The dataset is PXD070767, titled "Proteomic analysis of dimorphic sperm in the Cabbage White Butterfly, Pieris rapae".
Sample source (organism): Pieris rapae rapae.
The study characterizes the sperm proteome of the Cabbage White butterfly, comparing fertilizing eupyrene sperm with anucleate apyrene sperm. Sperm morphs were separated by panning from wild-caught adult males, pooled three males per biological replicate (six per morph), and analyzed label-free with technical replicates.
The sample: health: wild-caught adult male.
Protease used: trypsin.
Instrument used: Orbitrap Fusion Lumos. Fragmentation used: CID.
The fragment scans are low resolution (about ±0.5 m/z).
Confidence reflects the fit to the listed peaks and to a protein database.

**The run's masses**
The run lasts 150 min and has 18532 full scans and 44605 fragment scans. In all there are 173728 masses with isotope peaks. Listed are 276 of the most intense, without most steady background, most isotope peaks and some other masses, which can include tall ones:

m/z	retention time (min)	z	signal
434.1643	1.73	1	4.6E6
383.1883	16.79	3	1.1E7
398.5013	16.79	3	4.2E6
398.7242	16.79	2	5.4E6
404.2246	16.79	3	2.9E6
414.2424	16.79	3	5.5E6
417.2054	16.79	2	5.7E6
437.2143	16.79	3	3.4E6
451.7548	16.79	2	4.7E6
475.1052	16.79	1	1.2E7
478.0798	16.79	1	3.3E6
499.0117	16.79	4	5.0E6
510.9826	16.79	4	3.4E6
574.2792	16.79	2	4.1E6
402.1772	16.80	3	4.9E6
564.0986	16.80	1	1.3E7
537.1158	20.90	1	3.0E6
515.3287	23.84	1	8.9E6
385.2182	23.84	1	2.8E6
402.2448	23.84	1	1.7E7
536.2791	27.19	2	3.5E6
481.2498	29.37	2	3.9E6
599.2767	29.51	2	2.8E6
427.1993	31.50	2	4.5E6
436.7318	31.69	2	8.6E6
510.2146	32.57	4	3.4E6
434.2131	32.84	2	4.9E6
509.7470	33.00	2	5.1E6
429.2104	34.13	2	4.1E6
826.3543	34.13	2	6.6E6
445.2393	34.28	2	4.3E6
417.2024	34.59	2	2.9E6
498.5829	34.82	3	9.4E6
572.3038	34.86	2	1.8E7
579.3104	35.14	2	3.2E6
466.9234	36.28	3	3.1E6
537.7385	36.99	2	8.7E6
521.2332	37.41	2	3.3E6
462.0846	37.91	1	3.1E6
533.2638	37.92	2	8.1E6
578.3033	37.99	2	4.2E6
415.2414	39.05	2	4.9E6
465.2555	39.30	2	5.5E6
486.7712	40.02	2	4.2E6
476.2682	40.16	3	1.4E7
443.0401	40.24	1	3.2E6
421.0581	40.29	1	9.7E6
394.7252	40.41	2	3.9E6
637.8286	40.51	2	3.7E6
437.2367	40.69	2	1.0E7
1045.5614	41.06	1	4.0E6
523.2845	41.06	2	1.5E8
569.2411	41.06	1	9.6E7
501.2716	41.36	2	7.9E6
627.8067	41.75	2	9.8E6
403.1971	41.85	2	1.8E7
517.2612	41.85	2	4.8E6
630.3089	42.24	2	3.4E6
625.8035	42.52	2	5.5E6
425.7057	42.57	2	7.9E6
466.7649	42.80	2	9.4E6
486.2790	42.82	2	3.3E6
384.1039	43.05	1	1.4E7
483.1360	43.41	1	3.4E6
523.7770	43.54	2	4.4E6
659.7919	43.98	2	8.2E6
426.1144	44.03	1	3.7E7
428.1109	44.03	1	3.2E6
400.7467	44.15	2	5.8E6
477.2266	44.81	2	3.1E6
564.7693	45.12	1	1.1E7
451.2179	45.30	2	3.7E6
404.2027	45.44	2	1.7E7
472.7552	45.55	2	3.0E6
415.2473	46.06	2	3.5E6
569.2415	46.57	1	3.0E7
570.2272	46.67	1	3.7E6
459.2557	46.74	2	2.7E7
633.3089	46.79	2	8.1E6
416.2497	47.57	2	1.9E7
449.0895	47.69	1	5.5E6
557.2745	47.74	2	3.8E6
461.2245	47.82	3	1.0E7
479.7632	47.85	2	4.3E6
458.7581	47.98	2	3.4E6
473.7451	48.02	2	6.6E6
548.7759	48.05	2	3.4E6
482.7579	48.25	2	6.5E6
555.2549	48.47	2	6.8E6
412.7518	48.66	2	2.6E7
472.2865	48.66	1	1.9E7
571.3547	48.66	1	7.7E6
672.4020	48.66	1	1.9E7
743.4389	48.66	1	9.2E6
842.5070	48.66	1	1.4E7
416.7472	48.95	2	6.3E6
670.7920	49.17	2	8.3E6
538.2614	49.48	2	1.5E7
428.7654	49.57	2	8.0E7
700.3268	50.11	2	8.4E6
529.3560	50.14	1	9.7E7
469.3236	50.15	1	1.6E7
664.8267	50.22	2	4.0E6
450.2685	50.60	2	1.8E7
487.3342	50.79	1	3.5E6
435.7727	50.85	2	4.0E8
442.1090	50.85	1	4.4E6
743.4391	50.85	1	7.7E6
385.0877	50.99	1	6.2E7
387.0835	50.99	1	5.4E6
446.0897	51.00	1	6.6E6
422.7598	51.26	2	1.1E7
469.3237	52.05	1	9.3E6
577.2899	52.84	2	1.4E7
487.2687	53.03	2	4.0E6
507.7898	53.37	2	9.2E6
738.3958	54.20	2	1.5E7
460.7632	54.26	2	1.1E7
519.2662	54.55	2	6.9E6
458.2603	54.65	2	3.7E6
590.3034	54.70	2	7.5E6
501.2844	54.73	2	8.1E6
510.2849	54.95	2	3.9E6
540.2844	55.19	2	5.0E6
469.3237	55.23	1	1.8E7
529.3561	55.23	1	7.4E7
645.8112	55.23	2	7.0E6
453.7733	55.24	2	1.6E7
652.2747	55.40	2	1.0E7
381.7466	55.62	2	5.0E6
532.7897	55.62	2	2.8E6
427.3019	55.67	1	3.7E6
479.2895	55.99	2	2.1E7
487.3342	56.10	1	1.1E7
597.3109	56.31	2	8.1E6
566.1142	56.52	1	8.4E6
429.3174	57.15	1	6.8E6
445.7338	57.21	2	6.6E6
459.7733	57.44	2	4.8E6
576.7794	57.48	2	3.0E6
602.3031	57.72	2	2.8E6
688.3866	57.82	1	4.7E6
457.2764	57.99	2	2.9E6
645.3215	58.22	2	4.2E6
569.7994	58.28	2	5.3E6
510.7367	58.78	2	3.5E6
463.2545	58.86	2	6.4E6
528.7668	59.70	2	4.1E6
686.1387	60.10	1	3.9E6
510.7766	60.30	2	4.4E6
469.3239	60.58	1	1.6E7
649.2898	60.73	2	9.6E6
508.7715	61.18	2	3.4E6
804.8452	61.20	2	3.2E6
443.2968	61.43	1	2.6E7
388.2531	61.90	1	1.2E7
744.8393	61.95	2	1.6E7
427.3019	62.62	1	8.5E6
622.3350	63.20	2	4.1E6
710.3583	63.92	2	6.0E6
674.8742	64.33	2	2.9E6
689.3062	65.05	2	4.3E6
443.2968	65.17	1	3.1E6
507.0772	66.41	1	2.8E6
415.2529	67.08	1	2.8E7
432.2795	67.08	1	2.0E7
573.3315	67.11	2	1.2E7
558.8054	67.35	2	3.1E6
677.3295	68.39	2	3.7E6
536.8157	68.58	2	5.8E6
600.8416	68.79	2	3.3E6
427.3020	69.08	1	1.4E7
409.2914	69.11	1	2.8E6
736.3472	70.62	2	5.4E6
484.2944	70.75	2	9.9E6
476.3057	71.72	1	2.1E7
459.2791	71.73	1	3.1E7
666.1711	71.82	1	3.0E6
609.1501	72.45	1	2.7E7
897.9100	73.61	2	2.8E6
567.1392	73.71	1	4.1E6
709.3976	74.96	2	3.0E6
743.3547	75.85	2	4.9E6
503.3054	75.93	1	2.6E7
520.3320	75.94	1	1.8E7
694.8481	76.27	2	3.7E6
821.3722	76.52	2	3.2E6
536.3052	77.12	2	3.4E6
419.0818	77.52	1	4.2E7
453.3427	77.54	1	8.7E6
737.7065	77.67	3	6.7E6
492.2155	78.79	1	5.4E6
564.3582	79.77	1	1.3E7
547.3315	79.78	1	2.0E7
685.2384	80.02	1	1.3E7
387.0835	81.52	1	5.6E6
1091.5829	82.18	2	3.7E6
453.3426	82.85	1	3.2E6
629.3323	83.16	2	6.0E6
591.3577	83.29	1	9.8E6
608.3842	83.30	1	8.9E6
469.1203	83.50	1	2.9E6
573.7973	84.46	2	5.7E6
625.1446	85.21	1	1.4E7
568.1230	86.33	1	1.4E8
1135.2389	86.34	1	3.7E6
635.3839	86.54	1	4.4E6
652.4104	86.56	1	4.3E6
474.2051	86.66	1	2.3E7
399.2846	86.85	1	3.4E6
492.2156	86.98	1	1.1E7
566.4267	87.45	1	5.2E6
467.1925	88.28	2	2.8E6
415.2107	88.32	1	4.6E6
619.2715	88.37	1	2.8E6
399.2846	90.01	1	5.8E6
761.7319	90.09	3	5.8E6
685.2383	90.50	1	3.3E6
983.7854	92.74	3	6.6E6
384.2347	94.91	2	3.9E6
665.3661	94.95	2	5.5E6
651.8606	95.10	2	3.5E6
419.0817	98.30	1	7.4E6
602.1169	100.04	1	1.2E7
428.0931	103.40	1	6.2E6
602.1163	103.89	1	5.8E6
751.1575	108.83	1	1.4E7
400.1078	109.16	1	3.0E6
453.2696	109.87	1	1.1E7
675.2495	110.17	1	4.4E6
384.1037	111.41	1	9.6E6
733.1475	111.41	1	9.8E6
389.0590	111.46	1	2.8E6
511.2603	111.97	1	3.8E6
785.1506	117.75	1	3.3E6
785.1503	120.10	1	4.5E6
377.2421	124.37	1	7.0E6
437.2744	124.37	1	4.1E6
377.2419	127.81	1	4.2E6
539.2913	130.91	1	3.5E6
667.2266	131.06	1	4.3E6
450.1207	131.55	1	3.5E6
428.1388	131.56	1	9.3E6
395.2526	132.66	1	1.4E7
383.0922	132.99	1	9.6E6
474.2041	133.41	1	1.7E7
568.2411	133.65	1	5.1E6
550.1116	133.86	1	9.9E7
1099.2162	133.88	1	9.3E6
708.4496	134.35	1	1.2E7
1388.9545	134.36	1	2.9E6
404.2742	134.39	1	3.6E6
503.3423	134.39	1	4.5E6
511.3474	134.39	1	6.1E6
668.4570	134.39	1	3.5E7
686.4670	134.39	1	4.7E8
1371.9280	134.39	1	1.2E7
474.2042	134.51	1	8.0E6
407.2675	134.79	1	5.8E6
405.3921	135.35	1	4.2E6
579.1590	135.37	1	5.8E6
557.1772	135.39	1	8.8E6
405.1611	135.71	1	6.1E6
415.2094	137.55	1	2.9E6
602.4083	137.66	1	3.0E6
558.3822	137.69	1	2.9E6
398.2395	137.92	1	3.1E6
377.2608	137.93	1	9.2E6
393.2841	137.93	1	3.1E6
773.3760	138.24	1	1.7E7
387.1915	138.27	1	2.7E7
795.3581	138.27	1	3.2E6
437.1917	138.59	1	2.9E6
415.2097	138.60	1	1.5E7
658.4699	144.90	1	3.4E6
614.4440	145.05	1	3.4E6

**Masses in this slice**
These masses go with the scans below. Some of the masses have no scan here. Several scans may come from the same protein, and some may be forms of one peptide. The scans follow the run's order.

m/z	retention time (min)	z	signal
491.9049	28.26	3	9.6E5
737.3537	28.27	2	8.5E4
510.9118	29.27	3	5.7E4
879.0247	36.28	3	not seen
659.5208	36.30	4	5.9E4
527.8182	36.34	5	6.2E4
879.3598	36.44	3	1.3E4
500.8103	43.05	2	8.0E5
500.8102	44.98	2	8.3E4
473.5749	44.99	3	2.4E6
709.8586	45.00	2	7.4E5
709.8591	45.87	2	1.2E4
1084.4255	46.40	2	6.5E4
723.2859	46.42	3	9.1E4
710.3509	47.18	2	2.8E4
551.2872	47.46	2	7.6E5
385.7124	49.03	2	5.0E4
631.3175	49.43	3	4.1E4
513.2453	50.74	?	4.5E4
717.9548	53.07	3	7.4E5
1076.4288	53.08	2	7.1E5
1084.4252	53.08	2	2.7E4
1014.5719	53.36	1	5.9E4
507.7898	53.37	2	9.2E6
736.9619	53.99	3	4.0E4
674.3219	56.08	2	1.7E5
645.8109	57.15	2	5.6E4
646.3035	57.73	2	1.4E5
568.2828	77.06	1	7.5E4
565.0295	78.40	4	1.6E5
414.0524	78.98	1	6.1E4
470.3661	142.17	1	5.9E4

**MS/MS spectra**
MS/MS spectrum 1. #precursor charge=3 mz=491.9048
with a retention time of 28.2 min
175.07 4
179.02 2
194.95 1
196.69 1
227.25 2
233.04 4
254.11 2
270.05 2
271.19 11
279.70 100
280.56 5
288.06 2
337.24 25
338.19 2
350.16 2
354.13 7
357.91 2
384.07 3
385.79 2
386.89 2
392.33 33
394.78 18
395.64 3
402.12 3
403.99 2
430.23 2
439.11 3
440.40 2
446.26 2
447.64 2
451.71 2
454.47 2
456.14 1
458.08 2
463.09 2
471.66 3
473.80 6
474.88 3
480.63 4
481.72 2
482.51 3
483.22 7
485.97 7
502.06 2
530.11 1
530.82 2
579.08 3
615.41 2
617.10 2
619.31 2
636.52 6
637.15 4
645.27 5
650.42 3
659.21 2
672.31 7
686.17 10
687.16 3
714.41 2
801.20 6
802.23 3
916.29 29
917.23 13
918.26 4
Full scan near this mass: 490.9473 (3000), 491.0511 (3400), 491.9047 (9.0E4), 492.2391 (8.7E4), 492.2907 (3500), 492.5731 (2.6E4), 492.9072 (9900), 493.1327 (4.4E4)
Interpretation: LADDRDDDNRLR (highly likely)
Source protein: Uncharacterized protein (A0A220K8L1, Pieris rapae)
Ion assignments: 175.07 is y1, 271.19 is y2-17, 279.70 is y4^2, 288.06 is y2, 337.24 is y5^2, 392.33 is y9^3 or b7-18^2, 394.78 is y6^2, 645.27 is y10^2, 650.42 is b11^2, 686.17 is b6, 687.16 is b6 isotope, 801.20 is b7, 802.23 is b7 isotope, 916.29 is b8, 917.23 is b8 isotope

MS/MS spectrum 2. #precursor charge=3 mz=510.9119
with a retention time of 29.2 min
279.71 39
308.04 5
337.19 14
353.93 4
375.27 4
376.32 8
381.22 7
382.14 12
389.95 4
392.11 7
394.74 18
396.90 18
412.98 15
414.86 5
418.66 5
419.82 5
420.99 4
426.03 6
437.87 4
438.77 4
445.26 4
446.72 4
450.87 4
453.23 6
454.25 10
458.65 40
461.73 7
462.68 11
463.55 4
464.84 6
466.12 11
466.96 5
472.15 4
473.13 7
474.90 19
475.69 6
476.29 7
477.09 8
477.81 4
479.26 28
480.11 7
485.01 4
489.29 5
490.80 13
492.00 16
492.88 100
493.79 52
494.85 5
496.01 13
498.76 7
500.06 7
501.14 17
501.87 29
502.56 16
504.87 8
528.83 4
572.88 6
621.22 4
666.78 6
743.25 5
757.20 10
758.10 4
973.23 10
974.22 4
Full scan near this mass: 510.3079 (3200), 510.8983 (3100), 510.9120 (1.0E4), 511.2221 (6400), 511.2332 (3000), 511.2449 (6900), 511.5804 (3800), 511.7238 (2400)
Interpretation: [Carbamidomethyl]-LADDRDDDNRLR (less likely)
Source protein: Uncharacterized protein (A0A220K8L1, Pieris rapae), if the peptide is right
Ion assignments: 279.71 is y4^2, 337.19 is y5^2, 394.74 is y6^2, 454.25 is b4-18 or y11^3, 472.15 is b4, 743.25 is b6, 973.23 is b8, 974.22 is b8 isotope

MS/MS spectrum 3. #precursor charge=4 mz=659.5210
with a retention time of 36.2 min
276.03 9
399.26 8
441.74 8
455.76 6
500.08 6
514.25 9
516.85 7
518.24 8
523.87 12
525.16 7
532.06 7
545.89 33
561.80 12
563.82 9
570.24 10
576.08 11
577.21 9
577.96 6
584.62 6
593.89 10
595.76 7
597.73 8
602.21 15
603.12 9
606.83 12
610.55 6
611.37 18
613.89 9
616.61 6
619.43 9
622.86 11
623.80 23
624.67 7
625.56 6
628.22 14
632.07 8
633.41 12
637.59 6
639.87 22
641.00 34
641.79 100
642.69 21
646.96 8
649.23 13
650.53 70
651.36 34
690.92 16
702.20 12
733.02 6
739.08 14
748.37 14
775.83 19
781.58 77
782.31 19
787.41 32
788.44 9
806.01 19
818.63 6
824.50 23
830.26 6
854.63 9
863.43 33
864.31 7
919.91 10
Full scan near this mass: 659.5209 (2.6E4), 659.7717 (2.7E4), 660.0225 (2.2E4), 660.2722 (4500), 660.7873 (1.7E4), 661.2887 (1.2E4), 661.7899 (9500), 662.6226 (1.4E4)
Interpretation: FQQQHQIDDDDDDDDDLQHHR (almost certain)
Source protein: Uncharacterized protein (A0A220K8L1, Pieris rapae)
Ion assignments: 276.03 is b2, 399.26 is b6^2, 455.76 is b7^2, 514.25 is b4-18, 518.24 is y8^2, 576.08 is y14^3 or y9^2, 613.89 is y15^3, 619.43 is b10-18^2, 628.22 is b10^2, 633.41 is y10^2, 690.92 is y11^2, 702.20 is y17^3, 748.37 is y12^2, 787.41 is y19^3 or y6-18, 806.01 is y13^2, 863.43 is y14^2, 919.91 is y15^2

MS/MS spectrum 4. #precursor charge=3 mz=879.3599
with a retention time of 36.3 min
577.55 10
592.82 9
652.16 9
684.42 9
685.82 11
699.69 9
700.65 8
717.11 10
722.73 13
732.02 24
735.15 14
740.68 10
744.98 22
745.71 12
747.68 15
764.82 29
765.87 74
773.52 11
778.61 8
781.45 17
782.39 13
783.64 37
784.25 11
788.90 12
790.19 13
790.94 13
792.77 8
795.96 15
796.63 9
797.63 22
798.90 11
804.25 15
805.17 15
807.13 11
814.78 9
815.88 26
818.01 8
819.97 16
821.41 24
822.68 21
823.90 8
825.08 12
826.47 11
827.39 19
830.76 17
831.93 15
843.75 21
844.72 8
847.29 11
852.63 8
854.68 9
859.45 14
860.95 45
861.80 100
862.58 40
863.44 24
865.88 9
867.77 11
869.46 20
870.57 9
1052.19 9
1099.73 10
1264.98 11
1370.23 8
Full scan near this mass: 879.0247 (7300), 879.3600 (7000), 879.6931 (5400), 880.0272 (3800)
Interpretation: none found

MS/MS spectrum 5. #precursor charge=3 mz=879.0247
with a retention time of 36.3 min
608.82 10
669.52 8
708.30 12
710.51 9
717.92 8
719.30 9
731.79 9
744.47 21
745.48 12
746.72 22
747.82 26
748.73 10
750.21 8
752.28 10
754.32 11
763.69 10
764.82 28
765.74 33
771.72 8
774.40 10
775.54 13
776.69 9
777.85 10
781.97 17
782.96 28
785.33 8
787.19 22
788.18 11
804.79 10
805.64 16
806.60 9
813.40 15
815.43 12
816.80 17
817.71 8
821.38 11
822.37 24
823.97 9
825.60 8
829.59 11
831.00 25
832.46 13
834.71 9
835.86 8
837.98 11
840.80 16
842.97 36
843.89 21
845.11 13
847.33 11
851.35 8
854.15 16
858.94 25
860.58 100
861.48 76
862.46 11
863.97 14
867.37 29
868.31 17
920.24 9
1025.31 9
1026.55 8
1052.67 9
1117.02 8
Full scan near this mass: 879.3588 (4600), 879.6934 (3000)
Interpretation: FQQQHQIDDDDDDDDDLQHHR (highly likely)
Source protein: Uncharacterized protein (A0A220K8L1, Pieris rapae)
Ion assignments: 669.52 is b5, 920.24 is y7 or y15^2, 1052.67 is y17^2

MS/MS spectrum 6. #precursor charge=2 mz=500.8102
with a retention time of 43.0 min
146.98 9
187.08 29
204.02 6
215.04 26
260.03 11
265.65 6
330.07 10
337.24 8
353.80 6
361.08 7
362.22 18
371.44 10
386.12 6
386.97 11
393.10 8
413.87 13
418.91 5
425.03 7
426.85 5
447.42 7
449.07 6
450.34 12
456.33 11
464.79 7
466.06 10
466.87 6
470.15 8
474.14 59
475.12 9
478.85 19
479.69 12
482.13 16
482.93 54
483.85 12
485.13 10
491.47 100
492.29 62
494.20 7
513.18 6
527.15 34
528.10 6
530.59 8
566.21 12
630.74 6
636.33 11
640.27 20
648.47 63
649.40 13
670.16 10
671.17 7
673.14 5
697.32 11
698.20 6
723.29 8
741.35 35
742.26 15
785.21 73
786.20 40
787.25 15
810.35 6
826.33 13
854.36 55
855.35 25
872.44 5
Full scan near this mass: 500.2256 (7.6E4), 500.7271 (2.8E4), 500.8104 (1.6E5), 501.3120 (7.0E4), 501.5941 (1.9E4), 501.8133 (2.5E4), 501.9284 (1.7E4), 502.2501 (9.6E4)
Interpretation: RLQELTLK (less likely)
Source protein: Uncharacterized protein (A0A220K8L1, Pieris rapae), if the peptide is right
Ion assignments: 146.98 is y1, 260.03 is y2, 361.08 is y3, 474.14 is y4, 475.12 is y4 isotope, 491.47 is precursor-18^2, 527.15 is b4, 528.10 is b4 isotope, 640.27 is b5, 723.29 is b6-18, 741.35 is b6, 742.26 is b6 isotope, 854.36 is b7, 855.35 is b7 isotope

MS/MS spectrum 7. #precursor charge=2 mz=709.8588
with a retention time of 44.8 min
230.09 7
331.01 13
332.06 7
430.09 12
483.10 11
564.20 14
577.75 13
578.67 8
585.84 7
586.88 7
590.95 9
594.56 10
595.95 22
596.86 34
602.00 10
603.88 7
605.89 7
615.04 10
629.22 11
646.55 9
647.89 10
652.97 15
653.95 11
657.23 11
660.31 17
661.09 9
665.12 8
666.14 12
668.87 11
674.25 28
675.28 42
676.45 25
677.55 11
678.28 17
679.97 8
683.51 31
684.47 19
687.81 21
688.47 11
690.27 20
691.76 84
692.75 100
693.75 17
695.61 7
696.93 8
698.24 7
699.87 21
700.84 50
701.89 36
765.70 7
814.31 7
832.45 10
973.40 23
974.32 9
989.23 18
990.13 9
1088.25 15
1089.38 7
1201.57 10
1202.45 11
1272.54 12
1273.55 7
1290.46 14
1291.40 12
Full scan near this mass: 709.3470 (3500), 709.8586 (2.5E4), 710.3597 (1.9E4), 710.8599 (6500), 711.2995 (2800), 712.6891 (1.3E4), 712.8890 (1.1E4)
Interpretation: KSDDNSNLDVLAK (highly likely)
Source protein: Uncharacterized protein (A0A220K8L1, Pieris rapae)
Ion assignments: 331.01 is b3 or y3, 430.09 is y4, 700.84 is precursor-18^2, 973.40 is y9, 974.32 is y9 isotope, 989.23 is b9, 990.13 is b9 isotope, 1088.25 is b10 or y10, 1272.54 is b12, 1273.55 is b12 isotope, 1290.46 is y12, 1291.40 is y12 isotope

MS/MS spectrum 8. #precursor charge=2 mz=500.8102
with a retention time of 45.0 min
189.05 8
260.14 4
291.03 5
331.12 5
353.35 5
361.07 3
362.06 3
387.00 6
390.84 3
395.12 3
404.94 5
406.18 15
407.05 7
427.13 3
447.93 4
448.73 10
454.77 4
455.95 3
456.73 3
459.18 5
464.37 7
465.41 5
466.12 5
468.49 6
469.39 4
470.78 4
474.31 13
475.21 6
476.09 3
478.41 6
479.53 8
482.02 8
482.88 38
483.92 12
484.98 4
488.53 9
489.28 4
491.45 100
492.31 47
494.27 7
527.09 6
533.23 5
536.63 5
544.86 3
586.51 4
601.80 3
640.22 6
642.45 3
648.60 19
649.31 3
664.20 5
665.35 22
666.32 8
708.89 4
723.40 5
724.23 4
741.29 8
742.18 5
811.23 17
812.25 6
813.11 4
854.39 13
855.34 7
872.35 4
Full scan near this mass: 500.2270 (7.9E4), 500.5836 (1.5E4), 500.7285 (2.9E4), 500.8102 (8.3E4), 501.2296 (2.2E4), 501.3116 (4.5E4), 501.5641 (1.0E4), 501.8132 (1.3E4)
Interpretation: RLQELTLK (about even)
Source protein: Uncharacterized protein (A0A220K8L1, Pieris rapae), if the peptide is right
Ion assignments: 260.14 is y2, 361.07 is y3, 474.31 is y4, 475.21 is y4 isotope, 491.45 is precursor-18^2, 527.09 is b4, 640.22 is b5, 723.40 is b6-18, 741.29 is b6, 742.18 is b6 isotope, 854.39 is b7, 855.34 is b7 isotope

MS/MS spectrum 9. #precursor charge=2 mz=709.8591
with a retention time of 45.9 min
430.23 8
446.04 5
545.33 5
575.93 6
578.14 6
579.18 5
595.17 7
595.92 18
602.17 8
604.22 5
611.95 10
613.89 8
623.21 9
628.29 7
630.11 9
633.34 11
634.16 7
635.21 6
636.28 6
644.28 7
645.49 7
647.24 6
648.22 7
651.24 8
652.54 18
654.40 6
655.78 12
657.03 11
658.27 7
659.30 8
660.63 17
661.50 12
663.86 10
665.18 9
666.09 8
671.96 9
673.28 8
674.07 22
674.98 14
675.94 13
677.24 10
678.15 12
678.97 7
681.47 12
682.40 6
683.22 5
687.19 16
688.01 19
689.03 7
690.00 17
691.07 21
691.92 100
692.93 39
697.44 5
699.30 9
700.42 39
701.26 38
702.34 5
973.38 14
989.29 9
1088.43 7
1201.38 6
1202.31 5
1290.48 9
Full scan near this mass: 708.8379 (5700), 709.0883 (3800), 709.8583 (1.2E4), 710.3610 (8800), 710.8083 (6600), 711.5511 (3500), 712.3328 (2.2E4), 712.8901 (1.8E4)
The same precursor as scan 7. Recurring here: that scan's b9, y4, y9 and y12.
Interpretation: KSDDNSNLDVLAK (highly likely)
Source protein: Uncharacterized protein (A0A220K8L1, Pieris rapae)
Ion assignments: 430.23 is y4, 446.04 is b4, 545.33 is y5, 630.11 is b6-17, 647.24 is b6, 700.42 is precursor-18^2, 973.38 is y9, 989.29 is b9, 1201.38 is b11, 1202.31 is b11 isotope, 1290.48 is y12

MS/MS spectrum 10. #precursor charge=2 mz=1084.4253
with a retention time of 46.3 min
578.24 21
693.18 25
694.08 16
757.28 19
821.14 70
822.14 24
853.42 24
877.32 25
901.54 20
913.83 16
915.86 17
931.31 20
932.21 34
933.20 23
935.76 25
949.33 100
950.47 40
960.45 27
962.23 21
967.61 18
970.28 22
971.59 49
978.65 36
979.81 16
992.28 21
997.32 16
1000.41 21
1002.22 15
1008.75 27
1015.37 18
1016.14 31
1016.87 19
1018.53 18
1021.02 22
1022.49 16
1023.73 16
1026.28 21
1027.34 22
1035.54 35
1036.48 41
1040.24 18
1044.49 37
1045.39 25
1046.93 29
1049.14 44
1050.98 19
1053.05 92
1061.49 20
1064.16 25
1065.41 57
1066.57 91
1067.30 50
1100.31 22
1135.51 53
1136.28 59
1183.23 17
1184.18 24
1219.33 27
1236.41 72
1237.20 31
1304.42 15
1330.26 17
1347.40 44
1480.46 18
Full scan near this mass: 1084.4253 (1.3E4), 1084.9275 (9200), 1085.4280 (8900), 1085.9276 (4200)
Interpretation: IDNDDDDETWQQDQQM[Oxidation]R (almost certain)
Source protein: Uncharacterized protein (A0A220K8L1, Pieris rapae)
Ion assignments: 578.24 is y4, 693.18 is y5, 821.14 is y6, 822.14 is y6 isotope, 931.31 is y7-18, 932.21 is b8, 933.20 is b8 isotope, 949.33 is y7, 950.47 is y7 isotope, 970.28 is y15^2, 1135.51 is y8, 1219.33 is b10, 1236.41 is y9, 1347.40 is b11, 1480.46 is y11

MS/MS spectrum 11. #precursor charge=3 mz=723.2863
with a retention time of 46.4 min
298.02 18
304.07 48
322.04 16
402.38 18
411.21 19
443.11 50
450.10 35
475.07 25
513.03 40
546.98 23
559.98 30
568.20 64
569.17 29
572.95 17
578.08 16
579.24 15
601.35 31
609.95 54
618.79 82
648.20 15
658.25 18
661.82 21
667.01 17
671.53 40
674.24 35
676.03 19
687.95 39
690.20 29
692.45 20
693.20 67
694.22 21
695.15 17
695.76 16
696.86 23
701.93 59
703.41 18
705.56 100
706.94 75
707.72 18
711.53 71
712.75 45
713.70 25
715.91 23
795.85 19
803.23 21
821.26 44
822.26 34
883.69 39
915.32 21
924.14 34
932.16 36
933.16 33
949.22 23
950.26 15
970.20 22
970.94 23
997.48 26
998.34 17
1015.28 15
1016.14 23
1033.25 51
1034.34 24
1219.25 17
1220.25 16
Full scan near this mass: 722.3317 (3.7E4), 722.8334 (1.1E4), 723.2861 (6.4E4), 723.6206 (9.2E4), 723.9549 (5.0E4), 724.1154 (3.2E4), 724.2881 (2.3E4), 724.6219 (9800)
The same neutral mass as scan 10, at another charge and at about the same time. Shared peaks include that scan's b8, b10, y4, y5, y6, y7 and y15^2.
Interpretation: IDNDDDDETWQQDQQM[Oxidation]R (almost certain)
Source protein: Uncharacterized protein (A0A220K8L1, Pieris rapae)
Ion assignments: 304.07 is y2-18, 322.04 is y2, 411.21 is y6^2, 450.10 is y3, 475.07 is y7^2, 568.20 is y8^2, 578.08 is y4, 601.35 is b10-18^2, 609.95 is b10^2 or y9-18^2, 618.79 is y9^2, 674.24 is b11^2, 693.20 is y5, 694.22 is y5 isotope, 795.85 is b13^2, 803.23 is b7 or y6-18, 821.26 is y6, 924.14 is b15^2, 932.16 is b8, 949.22 is y7, 950.26 is y7 isotope, 970.20 is y15^2, 997.48 is b16^2, 1015.28 is b9-18, 1033.25 is b9, 1034.34 is b9 isotope, 1219.25 is b10, 1220.25 is b10 isotope

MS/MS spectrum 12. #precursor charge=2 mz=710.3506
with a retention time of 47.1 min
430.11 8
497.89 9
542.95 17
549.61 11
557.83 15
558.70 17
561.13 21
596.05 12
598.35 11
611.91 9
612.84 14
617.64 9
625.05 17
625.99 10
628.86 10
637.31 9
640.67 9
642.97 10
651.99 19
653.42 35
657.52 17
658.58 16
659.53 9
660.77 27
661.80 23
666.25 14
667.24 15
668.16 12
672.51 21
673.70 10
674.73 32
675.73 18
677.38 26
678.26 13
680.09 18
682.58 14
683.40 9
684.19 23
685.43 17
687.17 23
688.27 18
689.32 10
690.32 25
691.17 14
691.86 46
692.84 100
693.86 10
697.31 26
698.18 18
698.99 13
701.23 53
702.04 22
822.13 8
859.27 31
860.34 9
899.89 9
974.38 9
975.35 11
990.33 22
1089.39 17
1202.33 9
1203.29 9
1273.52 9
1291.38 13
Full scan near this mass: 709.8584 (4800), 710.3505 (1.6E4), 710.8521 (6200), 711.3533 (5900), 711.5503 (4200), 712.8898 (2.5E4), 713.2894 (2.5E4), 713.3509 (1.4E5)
Interpretation: KSDDN[Deamidated]SNLDVLAK (more likely than not); alternatively KSDDNSN[Deamidated]LDVLAK (less likely)
Source protein: Uncharacterized protein (A0A220K8L1, Pieris rapae)
Ion assignments, assuming the first: 430.11 is y4 or y8^2, 561.13 is b5, 701.23 is precursor-18^2, 859.27 is y8, 860.34 is y8 isotope, 974.38 is y9, 990.33 is b9, 1089.39 is b10 or y10, 1273.52 is b12, 1291.38 is y12

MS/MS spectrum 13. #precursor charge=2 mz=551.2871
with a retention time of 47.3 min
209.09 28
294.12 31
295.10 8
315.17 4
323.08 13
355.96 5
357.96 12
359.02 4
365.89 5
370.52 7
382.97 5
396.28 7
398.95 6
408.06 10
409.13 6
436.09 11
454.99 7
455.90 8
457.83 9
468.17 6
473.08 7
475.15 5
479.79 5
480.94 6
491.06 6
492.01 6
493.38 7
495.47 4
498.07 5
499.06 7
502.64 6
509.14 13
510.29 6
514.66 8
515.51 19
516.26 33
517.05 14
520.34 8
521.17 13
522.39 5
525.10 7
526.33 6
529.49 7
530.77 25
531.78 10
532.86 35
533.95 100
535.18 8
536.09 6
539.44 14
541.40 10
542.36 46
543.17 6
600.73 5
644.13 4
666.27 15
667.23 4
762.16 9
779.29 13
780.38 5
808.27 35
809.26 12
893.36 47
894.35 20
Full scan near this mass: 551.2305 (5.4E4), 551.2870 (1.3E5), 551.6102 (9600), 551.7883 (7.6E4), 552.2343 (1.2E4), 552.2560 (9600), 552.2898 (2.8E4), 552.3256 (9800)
Interpretation: AHNLGSIDFK (almost certain)
Source protein: Uncharacterized protein (A0A220K8L1, Pieris rapae)
Ion assignments: 209.09 is b2, 294.12 is y2, 323.08 is b3, 408.06 is a4, 409.13 is y3, 436.09 is b4, 475.15 is b5-18, 516.26 is y9^2, 542.36 is precursor-18^2, 666.27 is y6, 667.23 is y6 isotope, 779.29 is y7, 808.27 is b8, 809.26 is b8 isotope, 893.36 is y8, 894.35 is y8 isotope

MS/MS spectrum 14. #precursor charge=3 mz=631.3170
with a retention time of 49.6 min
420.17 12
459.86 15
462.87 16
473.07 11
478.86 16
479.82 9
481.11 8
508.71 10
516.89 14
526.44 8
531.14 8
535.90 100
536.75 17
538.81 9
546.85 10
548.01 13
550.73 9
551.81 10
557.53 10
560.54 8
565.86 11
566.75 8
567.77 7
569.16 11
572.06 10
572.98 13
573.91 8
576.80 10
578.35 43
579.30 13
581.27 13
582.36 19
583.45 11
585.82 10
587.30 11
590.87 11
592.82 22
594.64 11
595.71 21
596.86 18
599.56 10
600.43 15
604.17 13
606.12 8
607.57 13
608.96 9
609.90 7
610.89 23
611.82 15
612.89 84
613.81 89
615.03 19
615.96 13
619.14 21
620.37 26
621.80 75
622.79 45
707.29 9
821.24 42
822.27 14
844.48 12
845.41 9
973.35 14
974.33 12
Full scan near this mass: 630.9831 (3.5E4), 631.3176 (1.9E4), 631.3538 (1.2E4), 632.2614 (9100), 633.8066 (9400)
Interpretation: PHVIMENPPQSLQSEGK isolated at M+1 (highly likely)
Ion assignments: 420.17 is y4, 459.86 is b8^2, 531.14 is y5-17, 535.90 is y10^2, 548.01 is y5, 578.35 is b5, 579.30 is b5 isotope, 707.29 is b6, 821.24 is b7, 822.27 is b7 isotope, 844.48 is b15^2, 973.35 is y9

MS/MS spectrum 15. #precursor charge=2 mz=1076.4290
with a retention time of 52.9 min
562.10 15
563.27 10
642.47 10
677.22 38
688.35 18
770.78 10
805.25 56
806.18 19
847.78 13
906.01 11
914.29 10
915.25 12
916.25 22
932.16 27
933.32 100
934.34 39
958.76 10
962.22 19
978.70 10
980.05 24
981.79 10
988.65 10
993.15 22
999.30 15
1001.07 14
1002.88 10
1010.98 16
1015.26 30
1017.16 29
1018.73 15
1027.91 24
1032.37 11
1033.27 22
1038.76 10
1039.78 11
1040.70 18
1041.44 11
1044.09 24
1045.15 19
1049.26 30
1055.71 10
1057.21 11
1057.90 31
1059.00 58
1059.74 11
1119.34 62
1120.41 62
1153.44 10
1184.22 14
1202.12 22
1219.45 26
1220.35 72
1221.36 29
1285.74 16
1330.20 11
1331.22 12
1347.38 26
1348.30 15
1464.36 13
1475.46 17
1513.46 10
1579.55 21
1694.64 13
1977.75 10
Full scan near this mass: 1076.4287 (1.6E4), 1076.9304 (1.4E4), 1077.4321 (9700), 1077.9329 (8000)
Against scan 10, this peptide measures about 15.99 Da lighter. The peaks in common include scan 10's b8, b10 and b11. Moved by the same mass: scan 10's y4 to 562.10, y5 to 677.22, y6 to 805.25, y7 to 933.32, y8 to 1119.34.
Interpretation: IDNDDDDETWQQDQQMR (almost certain)
Source protein: Uncharacterized protein (A0A220K8L1, Pieris rapae)
Ion assignments: 562.10 is y4, 677.22 is y5, 805.25 is y6, 806.18 is y6 isotope, 847.78 is y13^2, 914.29 is b8-18, 915.25 is b8-17 or y7-18, 916.25 is y7-17, 932.16 is b8, 933.32 is y7, 934.34 is y7 isotope, 962.22 is y15^2, 1010.98 is y16-18^2, 1015.26 is b9-18, 1033.27 is b9, 1119.34 is y8, 1219.45 is b10, 1220.35 is y9, 1221.36 is y9 isotope, 1347.38 is b11, 1348.30 is b11 isotope, 1475.46 is b12, 1579.55 is y12, 1694.64 is y13, 1977.75 is b16

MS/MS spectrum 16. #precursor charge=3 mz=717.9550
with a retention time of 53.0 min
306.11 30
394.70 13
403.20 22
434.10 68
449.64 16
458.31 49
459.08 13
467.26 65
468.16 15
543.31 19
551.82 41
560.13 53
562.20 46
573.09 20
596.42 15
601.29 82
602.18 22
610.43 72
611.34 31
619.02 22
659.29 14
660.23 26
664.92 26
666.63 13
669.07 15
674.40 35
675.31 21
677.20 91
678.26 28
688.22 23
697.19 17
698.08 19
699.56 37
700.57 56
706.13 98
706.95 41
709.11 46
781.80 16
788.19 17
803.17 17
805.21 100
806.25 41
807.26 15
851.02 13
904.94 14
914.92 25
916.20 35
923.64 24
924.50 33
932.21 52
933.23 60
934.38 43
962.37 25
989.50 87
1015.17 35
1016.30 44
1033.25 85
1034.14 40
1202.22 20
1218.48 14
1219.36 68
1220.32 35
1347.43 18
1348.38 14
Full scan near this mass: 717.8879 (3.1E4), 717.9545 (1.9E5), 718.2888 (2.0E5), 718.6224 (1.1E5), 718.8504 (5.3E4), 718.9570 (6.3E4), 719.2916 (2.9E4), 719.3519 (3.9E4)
The same neutral mass as scan 15, at another charge and at about the same time. The peaks in common include that scan's b9, b10, b11, y4, y5, y6, y7 and y15^2.
Interpretation: IDNDDDDETWQQDQQMR (almost certain)
Source protein: Uncharacterized protein (A0A220K8L1, Pieris rapae)
Ion assignments: 306.11 is y2, 403.20 is y6^2, 434.10 is y3, 560.13 is y8^2, 562.20 is y4, 573.09 is b5, 601.29 is b10-18^2, 610.43 is b10^2 or y9^2, 659.29 is y5-18, 674.40 is b11^2, 677.20 is y5, 678.26 is y5 isotope, 688.22 is b6, 788.19 is y6-17, 803.17 is b7, 805.21 is y6, 806.25 is y6 isotope, 914.92 is b15-18^2, 923.64 is b15^2, 932.21 is b8, 933.23 is y7, 934.38 is y7 isotope, 962.37 is y15^2, 989.50 is b16^2, 1033.25 is b9, 1034.14 is b9 isotope, 1219.36 is b10, 1220.32 is b10 isotope, 1347.43 is b11, 1348.38 is b11 isotope

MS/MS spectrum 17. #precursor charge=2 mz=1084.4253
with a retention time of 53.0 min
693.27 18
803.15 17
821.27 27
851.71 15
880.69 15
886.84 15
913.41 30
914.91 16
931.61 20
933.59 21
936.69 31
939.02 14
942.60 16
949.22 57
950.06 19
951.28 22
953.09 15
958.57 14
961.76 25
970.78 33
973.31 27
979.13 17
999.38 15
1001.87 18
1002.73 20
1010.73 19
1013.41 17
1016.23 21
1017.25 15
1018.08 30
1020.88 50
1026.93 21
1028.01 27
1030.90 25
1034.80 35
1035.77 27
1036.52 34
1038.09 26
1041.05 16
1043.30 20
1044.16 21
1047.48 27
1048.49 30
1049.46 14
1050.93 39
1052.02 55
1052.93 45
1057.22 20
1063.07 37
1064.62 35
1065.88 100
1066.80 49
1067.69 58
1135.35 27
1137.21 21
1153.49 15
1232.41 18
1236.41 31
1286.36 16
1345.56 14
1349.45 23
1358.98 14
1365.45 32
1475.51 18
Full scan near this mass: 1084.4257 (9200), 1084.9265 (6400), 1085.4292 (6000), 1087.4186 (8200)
Same precursor as scan 10, but 7 min later. Shared peaks include that scan's y5, y6, y7, y8 and y9.
Interpretation: IDNDDDDETWQQDQQM[Oxidation]R (almost certain)
Source protein: Uncharacterized protein (A0A220K8L1, Pieris rapae)
Ion assignments: 693.27 is y5, 803.15 is b7, 821.27 is y6, 913.41 is y14^2, 949.22 is y7, 950.06 is y7 isotope, 970.78 is y15^2, 1016.23 is b9-17, 1017.25 is b9-17 isotope, 1028.01 is y16^2, 1135.35 is y8, 1236.41 is y9, 1365.45 is y10, 1475.51 is b12

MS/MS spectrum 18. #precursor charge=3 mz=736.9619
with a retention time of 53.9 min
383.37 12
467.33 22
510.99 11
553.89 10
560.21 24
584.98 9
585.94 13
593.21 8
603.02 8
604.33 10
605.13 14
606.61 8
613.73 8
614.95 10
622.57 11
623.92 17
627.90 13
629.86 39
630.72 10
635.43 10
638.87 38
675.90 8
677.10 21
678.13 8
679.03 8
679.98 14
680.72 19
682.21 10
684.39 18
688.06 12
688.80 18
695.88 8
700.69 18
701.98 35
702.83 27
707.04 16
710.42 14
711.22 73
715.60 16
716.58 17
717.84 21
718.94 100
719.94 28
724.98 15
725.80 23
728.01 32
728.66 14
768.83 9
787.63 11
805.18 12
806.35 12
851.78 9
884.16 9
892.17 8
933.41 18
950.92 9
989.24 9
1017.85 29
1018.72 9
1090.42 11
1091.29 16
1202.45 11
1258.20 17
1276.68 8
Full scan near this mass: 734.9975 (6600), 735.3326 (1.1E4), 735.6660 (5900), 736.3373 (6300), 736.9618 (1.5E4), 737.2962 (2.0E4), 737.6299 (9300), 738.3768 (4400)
Interpretation: [Carbamidomethyl]-IDNDDDDETWQQDQQMR (about even)
Source protein: Uncharacterized protein (A0A220K8L1, Pieris rapae), if the peptide is right
Ion assignments: 560.21 is y8^2, 629.86 is b10-18^2 or b5, 638.87 is b10^2, 677.10 is y5, 678.13 is y5 isotope, 728.01 is b6-17, 805.18 is y6, 933.41 is y7, 989.24 is b8, 1017.85 is b16^2, 1090.42 is b9

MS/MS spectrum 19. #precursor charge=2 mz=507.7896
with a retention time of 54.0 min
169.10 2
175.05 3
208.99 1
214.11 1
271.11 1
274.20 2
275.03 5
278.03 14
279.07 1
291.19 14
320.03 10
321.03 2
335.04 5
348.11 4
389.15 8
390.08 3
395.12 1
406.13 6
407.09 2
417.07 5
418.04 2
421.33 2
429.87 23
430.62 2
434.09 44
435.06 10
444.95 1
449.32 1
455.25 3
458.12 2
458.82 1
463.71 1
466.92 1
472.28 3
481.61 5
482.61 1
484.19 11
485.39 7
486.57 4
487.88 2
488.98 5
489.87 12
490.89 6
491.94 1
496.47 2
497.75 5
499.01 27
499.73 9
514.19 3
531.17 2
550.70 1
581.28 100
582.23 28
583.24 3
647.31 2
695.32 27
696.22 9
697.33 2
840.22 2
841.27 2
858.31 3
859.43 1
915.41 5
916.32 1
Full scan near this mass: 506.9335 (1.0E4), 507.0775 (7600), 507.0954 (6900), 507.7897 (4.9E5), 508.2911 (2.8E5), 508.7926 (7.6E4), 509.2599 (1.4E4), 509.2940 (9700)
Interpretation: VGYNPPLVR (almost certain)
Source protein: Uncharacterized protein (A0A220K8L1, Pieris rapae)
Ion assignments: 175.05 is y1, 291.19 is y5^2, 320.03 is b3, 348.11 is y6^2, 406.13 is a4, 417.07 is b4-17, 418.04 is b4-17 isotope, 429.87 is y7^2, 434.09 is b4, 435.06 is b4 isotope, 458.12 is y8^2, 484.19 is y4, 499.01 is precursor-18^2, 499.73 is precursor-17^2, 514.19 is b5-17, 531.17 is b5, 581.28 is y5, 582.23 is y5 isotope, 695.32 is y6, 696.22 is y6 isotope, 858.31 is y7, 859.43 is y7 isotope, 915.41 is y8, 916.32 is y8 isotope

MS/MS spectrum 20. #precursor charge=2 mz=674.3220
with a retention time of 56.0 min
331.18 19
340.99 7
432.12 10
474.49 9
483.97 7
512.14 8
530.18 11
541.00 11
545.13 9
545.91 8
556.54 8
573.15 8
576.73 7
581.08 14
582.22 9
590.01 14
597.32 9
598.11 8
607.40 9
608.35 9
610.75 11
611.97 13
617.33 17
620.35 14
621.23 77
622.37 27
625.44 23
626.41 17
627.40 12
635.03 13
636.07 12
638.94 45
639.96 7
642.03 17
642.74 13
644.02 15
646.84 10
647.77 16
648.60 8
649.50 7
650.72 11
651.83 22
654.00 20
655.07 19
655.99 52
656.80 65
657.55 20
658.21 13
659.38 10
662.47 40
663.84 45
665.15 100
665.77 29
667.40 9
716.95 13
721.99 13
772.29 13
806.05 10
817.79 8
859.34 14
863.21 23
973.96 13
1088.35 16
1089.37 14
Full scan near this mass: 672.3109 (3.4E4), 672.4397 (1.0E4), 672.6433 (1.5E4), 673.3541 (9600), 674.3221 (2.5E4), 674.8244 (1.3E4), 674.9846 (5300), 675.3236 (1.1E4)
Interpretation: [Carbamidomethyl]-SDDNSNLDVLAK (about even)
Source protein: Uncharacterized protein (A0A220K8L1, Pieris rapae), if the peptide is right
Ion assignments: 331.18 is y3, 545.13 is y5, 658.21 is y6, 665.15 is precursor-18^2, 772.29 is y7, 859.34 is y8, 1088.35 is y10

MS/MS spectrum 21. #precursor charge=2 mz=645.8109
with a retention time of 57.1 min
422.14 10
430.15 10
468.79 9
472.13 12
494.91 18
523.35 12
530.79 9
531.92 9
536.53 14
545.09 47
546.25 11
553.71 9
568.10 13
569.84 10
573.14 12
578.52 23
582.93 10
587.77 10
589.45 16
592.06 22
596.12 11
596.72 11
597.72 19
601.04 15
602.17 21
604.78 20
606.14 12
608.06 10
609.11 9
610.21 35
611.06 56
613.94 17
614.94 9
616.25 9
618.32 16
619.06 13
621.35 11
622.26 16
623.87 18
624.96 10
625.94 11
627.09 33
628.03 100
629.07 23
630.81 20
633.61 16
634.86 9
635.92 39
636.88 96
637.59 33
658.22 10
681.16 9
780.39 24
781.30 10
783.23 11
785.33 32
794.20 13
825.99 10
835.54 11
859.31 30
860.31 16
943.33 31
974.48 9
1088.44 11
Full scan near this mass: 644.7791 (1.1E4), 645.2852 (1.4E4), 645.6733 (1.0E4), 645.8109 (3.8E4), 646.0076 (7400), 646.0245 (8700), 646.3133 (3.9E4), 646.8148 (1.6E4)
Interpretation: SDDNSNLDVLAK (almost certain)
Source protein: Uncharacterized protein (A0A220K8L1, Pieris rapae)
Ion assignments: 430.15 is y4 or y8^2, 545.09 is y5 or y10^2, 616.25 is b6-17, 636.88 is precursor-18^2, 658.22 is y6, 859.31 is y8, 860.31 is y8 isotope, 1088.44 is y10

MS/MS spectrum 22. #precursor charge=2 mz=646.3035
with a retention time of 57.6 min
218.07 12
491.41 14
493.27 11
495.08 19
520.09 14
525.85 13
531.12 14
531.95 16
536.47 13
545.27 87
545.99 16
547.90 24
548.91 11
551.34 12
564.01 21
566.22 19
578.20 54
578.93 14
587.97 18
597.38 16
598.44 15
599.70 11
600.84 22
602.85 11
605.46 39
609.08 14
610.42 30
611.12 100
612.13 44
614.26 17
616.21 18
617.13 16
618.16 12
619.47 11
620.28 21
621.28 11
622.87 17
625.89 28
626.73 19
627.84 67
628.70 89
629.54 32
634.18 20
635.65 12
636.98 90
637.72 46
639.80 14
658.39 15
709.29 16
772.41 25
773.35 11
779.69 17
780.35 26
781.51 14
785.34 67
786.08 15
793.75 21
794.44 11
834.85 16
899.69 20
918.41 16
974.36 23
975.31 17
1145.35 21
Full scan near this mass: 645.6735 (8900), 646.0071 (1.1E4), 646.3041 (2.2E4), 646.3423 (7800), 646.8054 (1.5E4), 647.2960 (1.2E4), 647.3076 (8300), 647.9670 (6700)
Interpretation: SDDN[Deamidated]SNLDVLAK (more likely than not); alternatively SDDNSN[Deamidated]LDVLAK (less likely)
Source protein: Uncharacterized protein (A0A220K8L1, Pieris rapae)
Ion assignments, assuming the first: 218.07 is y2, 520.09 is b5, 545.27 is y5, 602.85 is y11^2, 616.21 is b6-18, 634.18 is b6, 636.98 is precursor-18^2, 658.39 is y6, 772.41 is y7, 773.35 is y7 isotope, 974.36 is y9, 975.31 is y9 isotope, 1145.35 is b11

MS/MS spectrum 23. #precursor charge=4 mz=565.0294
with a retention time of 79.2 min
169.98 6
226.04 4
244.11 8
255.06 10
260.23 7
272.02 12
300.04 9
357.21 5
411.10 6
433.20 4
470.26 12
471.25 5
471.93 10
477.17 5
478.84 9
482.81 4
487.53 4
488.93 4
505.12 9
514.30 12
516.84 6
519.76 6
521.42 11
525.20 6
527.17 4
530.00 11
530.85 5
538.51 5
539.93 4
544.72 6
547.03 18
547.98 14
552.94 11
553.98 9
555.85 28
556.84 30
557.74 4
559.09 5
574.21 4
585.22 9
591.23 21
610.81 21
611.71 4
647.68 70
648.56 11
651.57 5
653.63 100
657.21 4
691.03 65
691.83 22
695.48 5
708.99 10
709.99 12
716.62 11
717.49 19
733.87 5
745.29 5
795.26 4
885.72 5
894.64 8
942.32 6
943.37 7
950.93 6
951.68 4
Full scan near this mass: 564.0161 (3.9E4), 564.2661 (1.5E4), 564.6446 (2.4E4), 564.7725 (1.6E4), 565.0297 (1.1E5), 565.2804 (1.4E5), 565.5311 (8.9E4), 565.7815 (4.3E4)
Interpretation: WLQIQQHQHDDQDDILPK (almost certain)
Source protein: Uncharacterized protein (A0A220K8L1, Pieris rapae)
Ion assignments: 244.11 is y2, 300.04 is b2, 357.21 is y3, 470.26 is y4, 471.25 is y4 isotope, 530.00 is y9^2, 585.22 is y5, 610.81 is y15^3, 647.68 is y16-18^3 or y16-17^3, 653.63 is y16^3, 691.03 is y17^3, 894.64 is b14^2, 943.37 is y8, 950.93 is b15^2

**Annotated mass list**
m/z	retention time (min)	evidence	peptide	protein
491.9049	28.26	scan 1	LADDRDDDNRLR	Uncharacterized protein (A0A220K8L1)
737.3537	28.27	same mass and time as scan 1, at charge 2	LADDRDDDNRLR	Uncharacterized protein (A0A220K8L1)
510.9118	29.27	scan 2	[Carbamidomethyl]-LADDRDDDNRLR (only a guess)	Uncharacterized protein (A0A220K8L1), if the peptide is right
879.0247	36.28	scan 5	FQQQHQIDDDDDDDDDLQHHR	Uncharacterized protein (A0A220K8L1)
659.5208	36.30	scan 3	FQQQHQIDDDDDDDDDLQHHR	Uncharacterized protein (A0A220K8L1)
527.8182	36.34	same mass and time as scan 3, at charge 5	FQQQHQIDDDDDDDDDLQHHR	Uncharacterized protein (A0A220K8L1)
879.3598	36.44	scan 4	not assigned	-
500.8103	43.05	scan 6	RLQELTLK (only a guess)	Uncharacterized protein (A0A220K8L1), if the peptide is right
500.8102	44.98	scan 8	RLQELTLK (only a guess)	Uncharacterized protein (A0A220K8L1), if the peptide is right
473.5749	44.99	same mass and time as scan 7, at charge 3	KSDDNSNLDVLAK	Uncharacterized protein (A0A220K8L1)
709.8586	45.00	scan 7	KSDDNSNLDVLAK	Uncharacterized protein (A0A220K8L1)
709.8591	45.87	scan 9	KSDDNSNLDVLAK	Uncharacterized protein (A0A220K8L1)
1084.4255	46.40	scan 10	IDNDDDDETWQQDQQM[Oxidation]R	Uncharacterized protein (A0A220K8L1)
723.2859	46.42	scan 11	IDNDDDDETWQQDQQM[Oxidation]R	Uncharacterized protein (A0A220K8L1)
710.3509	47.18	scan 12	KSDDN[Deamidated]SNLDVLAK (site uncertain)	Uncharacterized protein (A0A220K8L1)
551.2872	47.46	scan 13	AHNLGSIDFK	Uncharacterized protein (A0A220K8L1)
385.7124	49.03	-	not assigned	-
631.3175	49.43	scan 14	PHVIMENPPQSLQSEGK isolated at M+1	-
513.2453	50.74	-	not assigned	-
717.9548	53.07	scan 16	IDNDDDDETWQQDQQMR	Uncharacterized protein (A0A220K8L1)
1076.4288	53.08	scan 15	IDNDDDDETWQQDQQMR	Uncharacterized protein (A0A220K8L1)
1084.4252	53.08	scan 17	IDNDDDDETWQQDQQM[Oxidation]R	Uncharacterized protein (A0A220K8L1)
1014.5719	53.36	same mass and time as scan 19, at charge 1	VGYNPPLVR	Uncharacterized protein (A0A220K8L1)
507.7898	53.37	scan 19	VGYNPPLVR	Uncharacterized protein (A0A220K8L1)
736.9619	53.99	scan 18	[Carbamidomethyl]-IDNDDDDETWQQDQQMR (only a guess)	Uncharacterized protein (A0A220K8L1), if the peptide is right
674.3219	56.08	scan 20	[Carbamidomethyl]-SDDNSNLDVLAK (uncertain)	Uncharacterized protein (A0A220K8L1), if the peptide is right
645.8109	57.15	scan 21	SDDNSNLDVLAK	Uncharacterized protein (A0A220K8L1)
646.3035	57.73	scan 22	SDDN[Deamidated]SNLDVLAK (site uncertain)	Uncharacterized protein (A0A220K8L1)
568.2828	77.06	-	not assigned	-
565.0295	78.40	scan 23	WLQIQQHQHDDQDDILPK	Uncharacterized protein (A0A220K8L1)
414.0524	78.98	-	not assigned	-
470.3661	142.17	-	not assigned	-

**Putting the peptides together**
- Scans 1, 3, 5, 7, 9, 10, 11, 12, 13, 15, 16, 17, 19, 21, 22 and 23: 8 peptides of Uncharacterized protein (A0A220K8L1, Pieris rapae). These scans cover residues 42-62, 64-81, 93-109, 119-130, 151-163, 180-188 and 195-204 of its 256 residues. Scans 2, 6, 8, 18 and 20 may belong here too.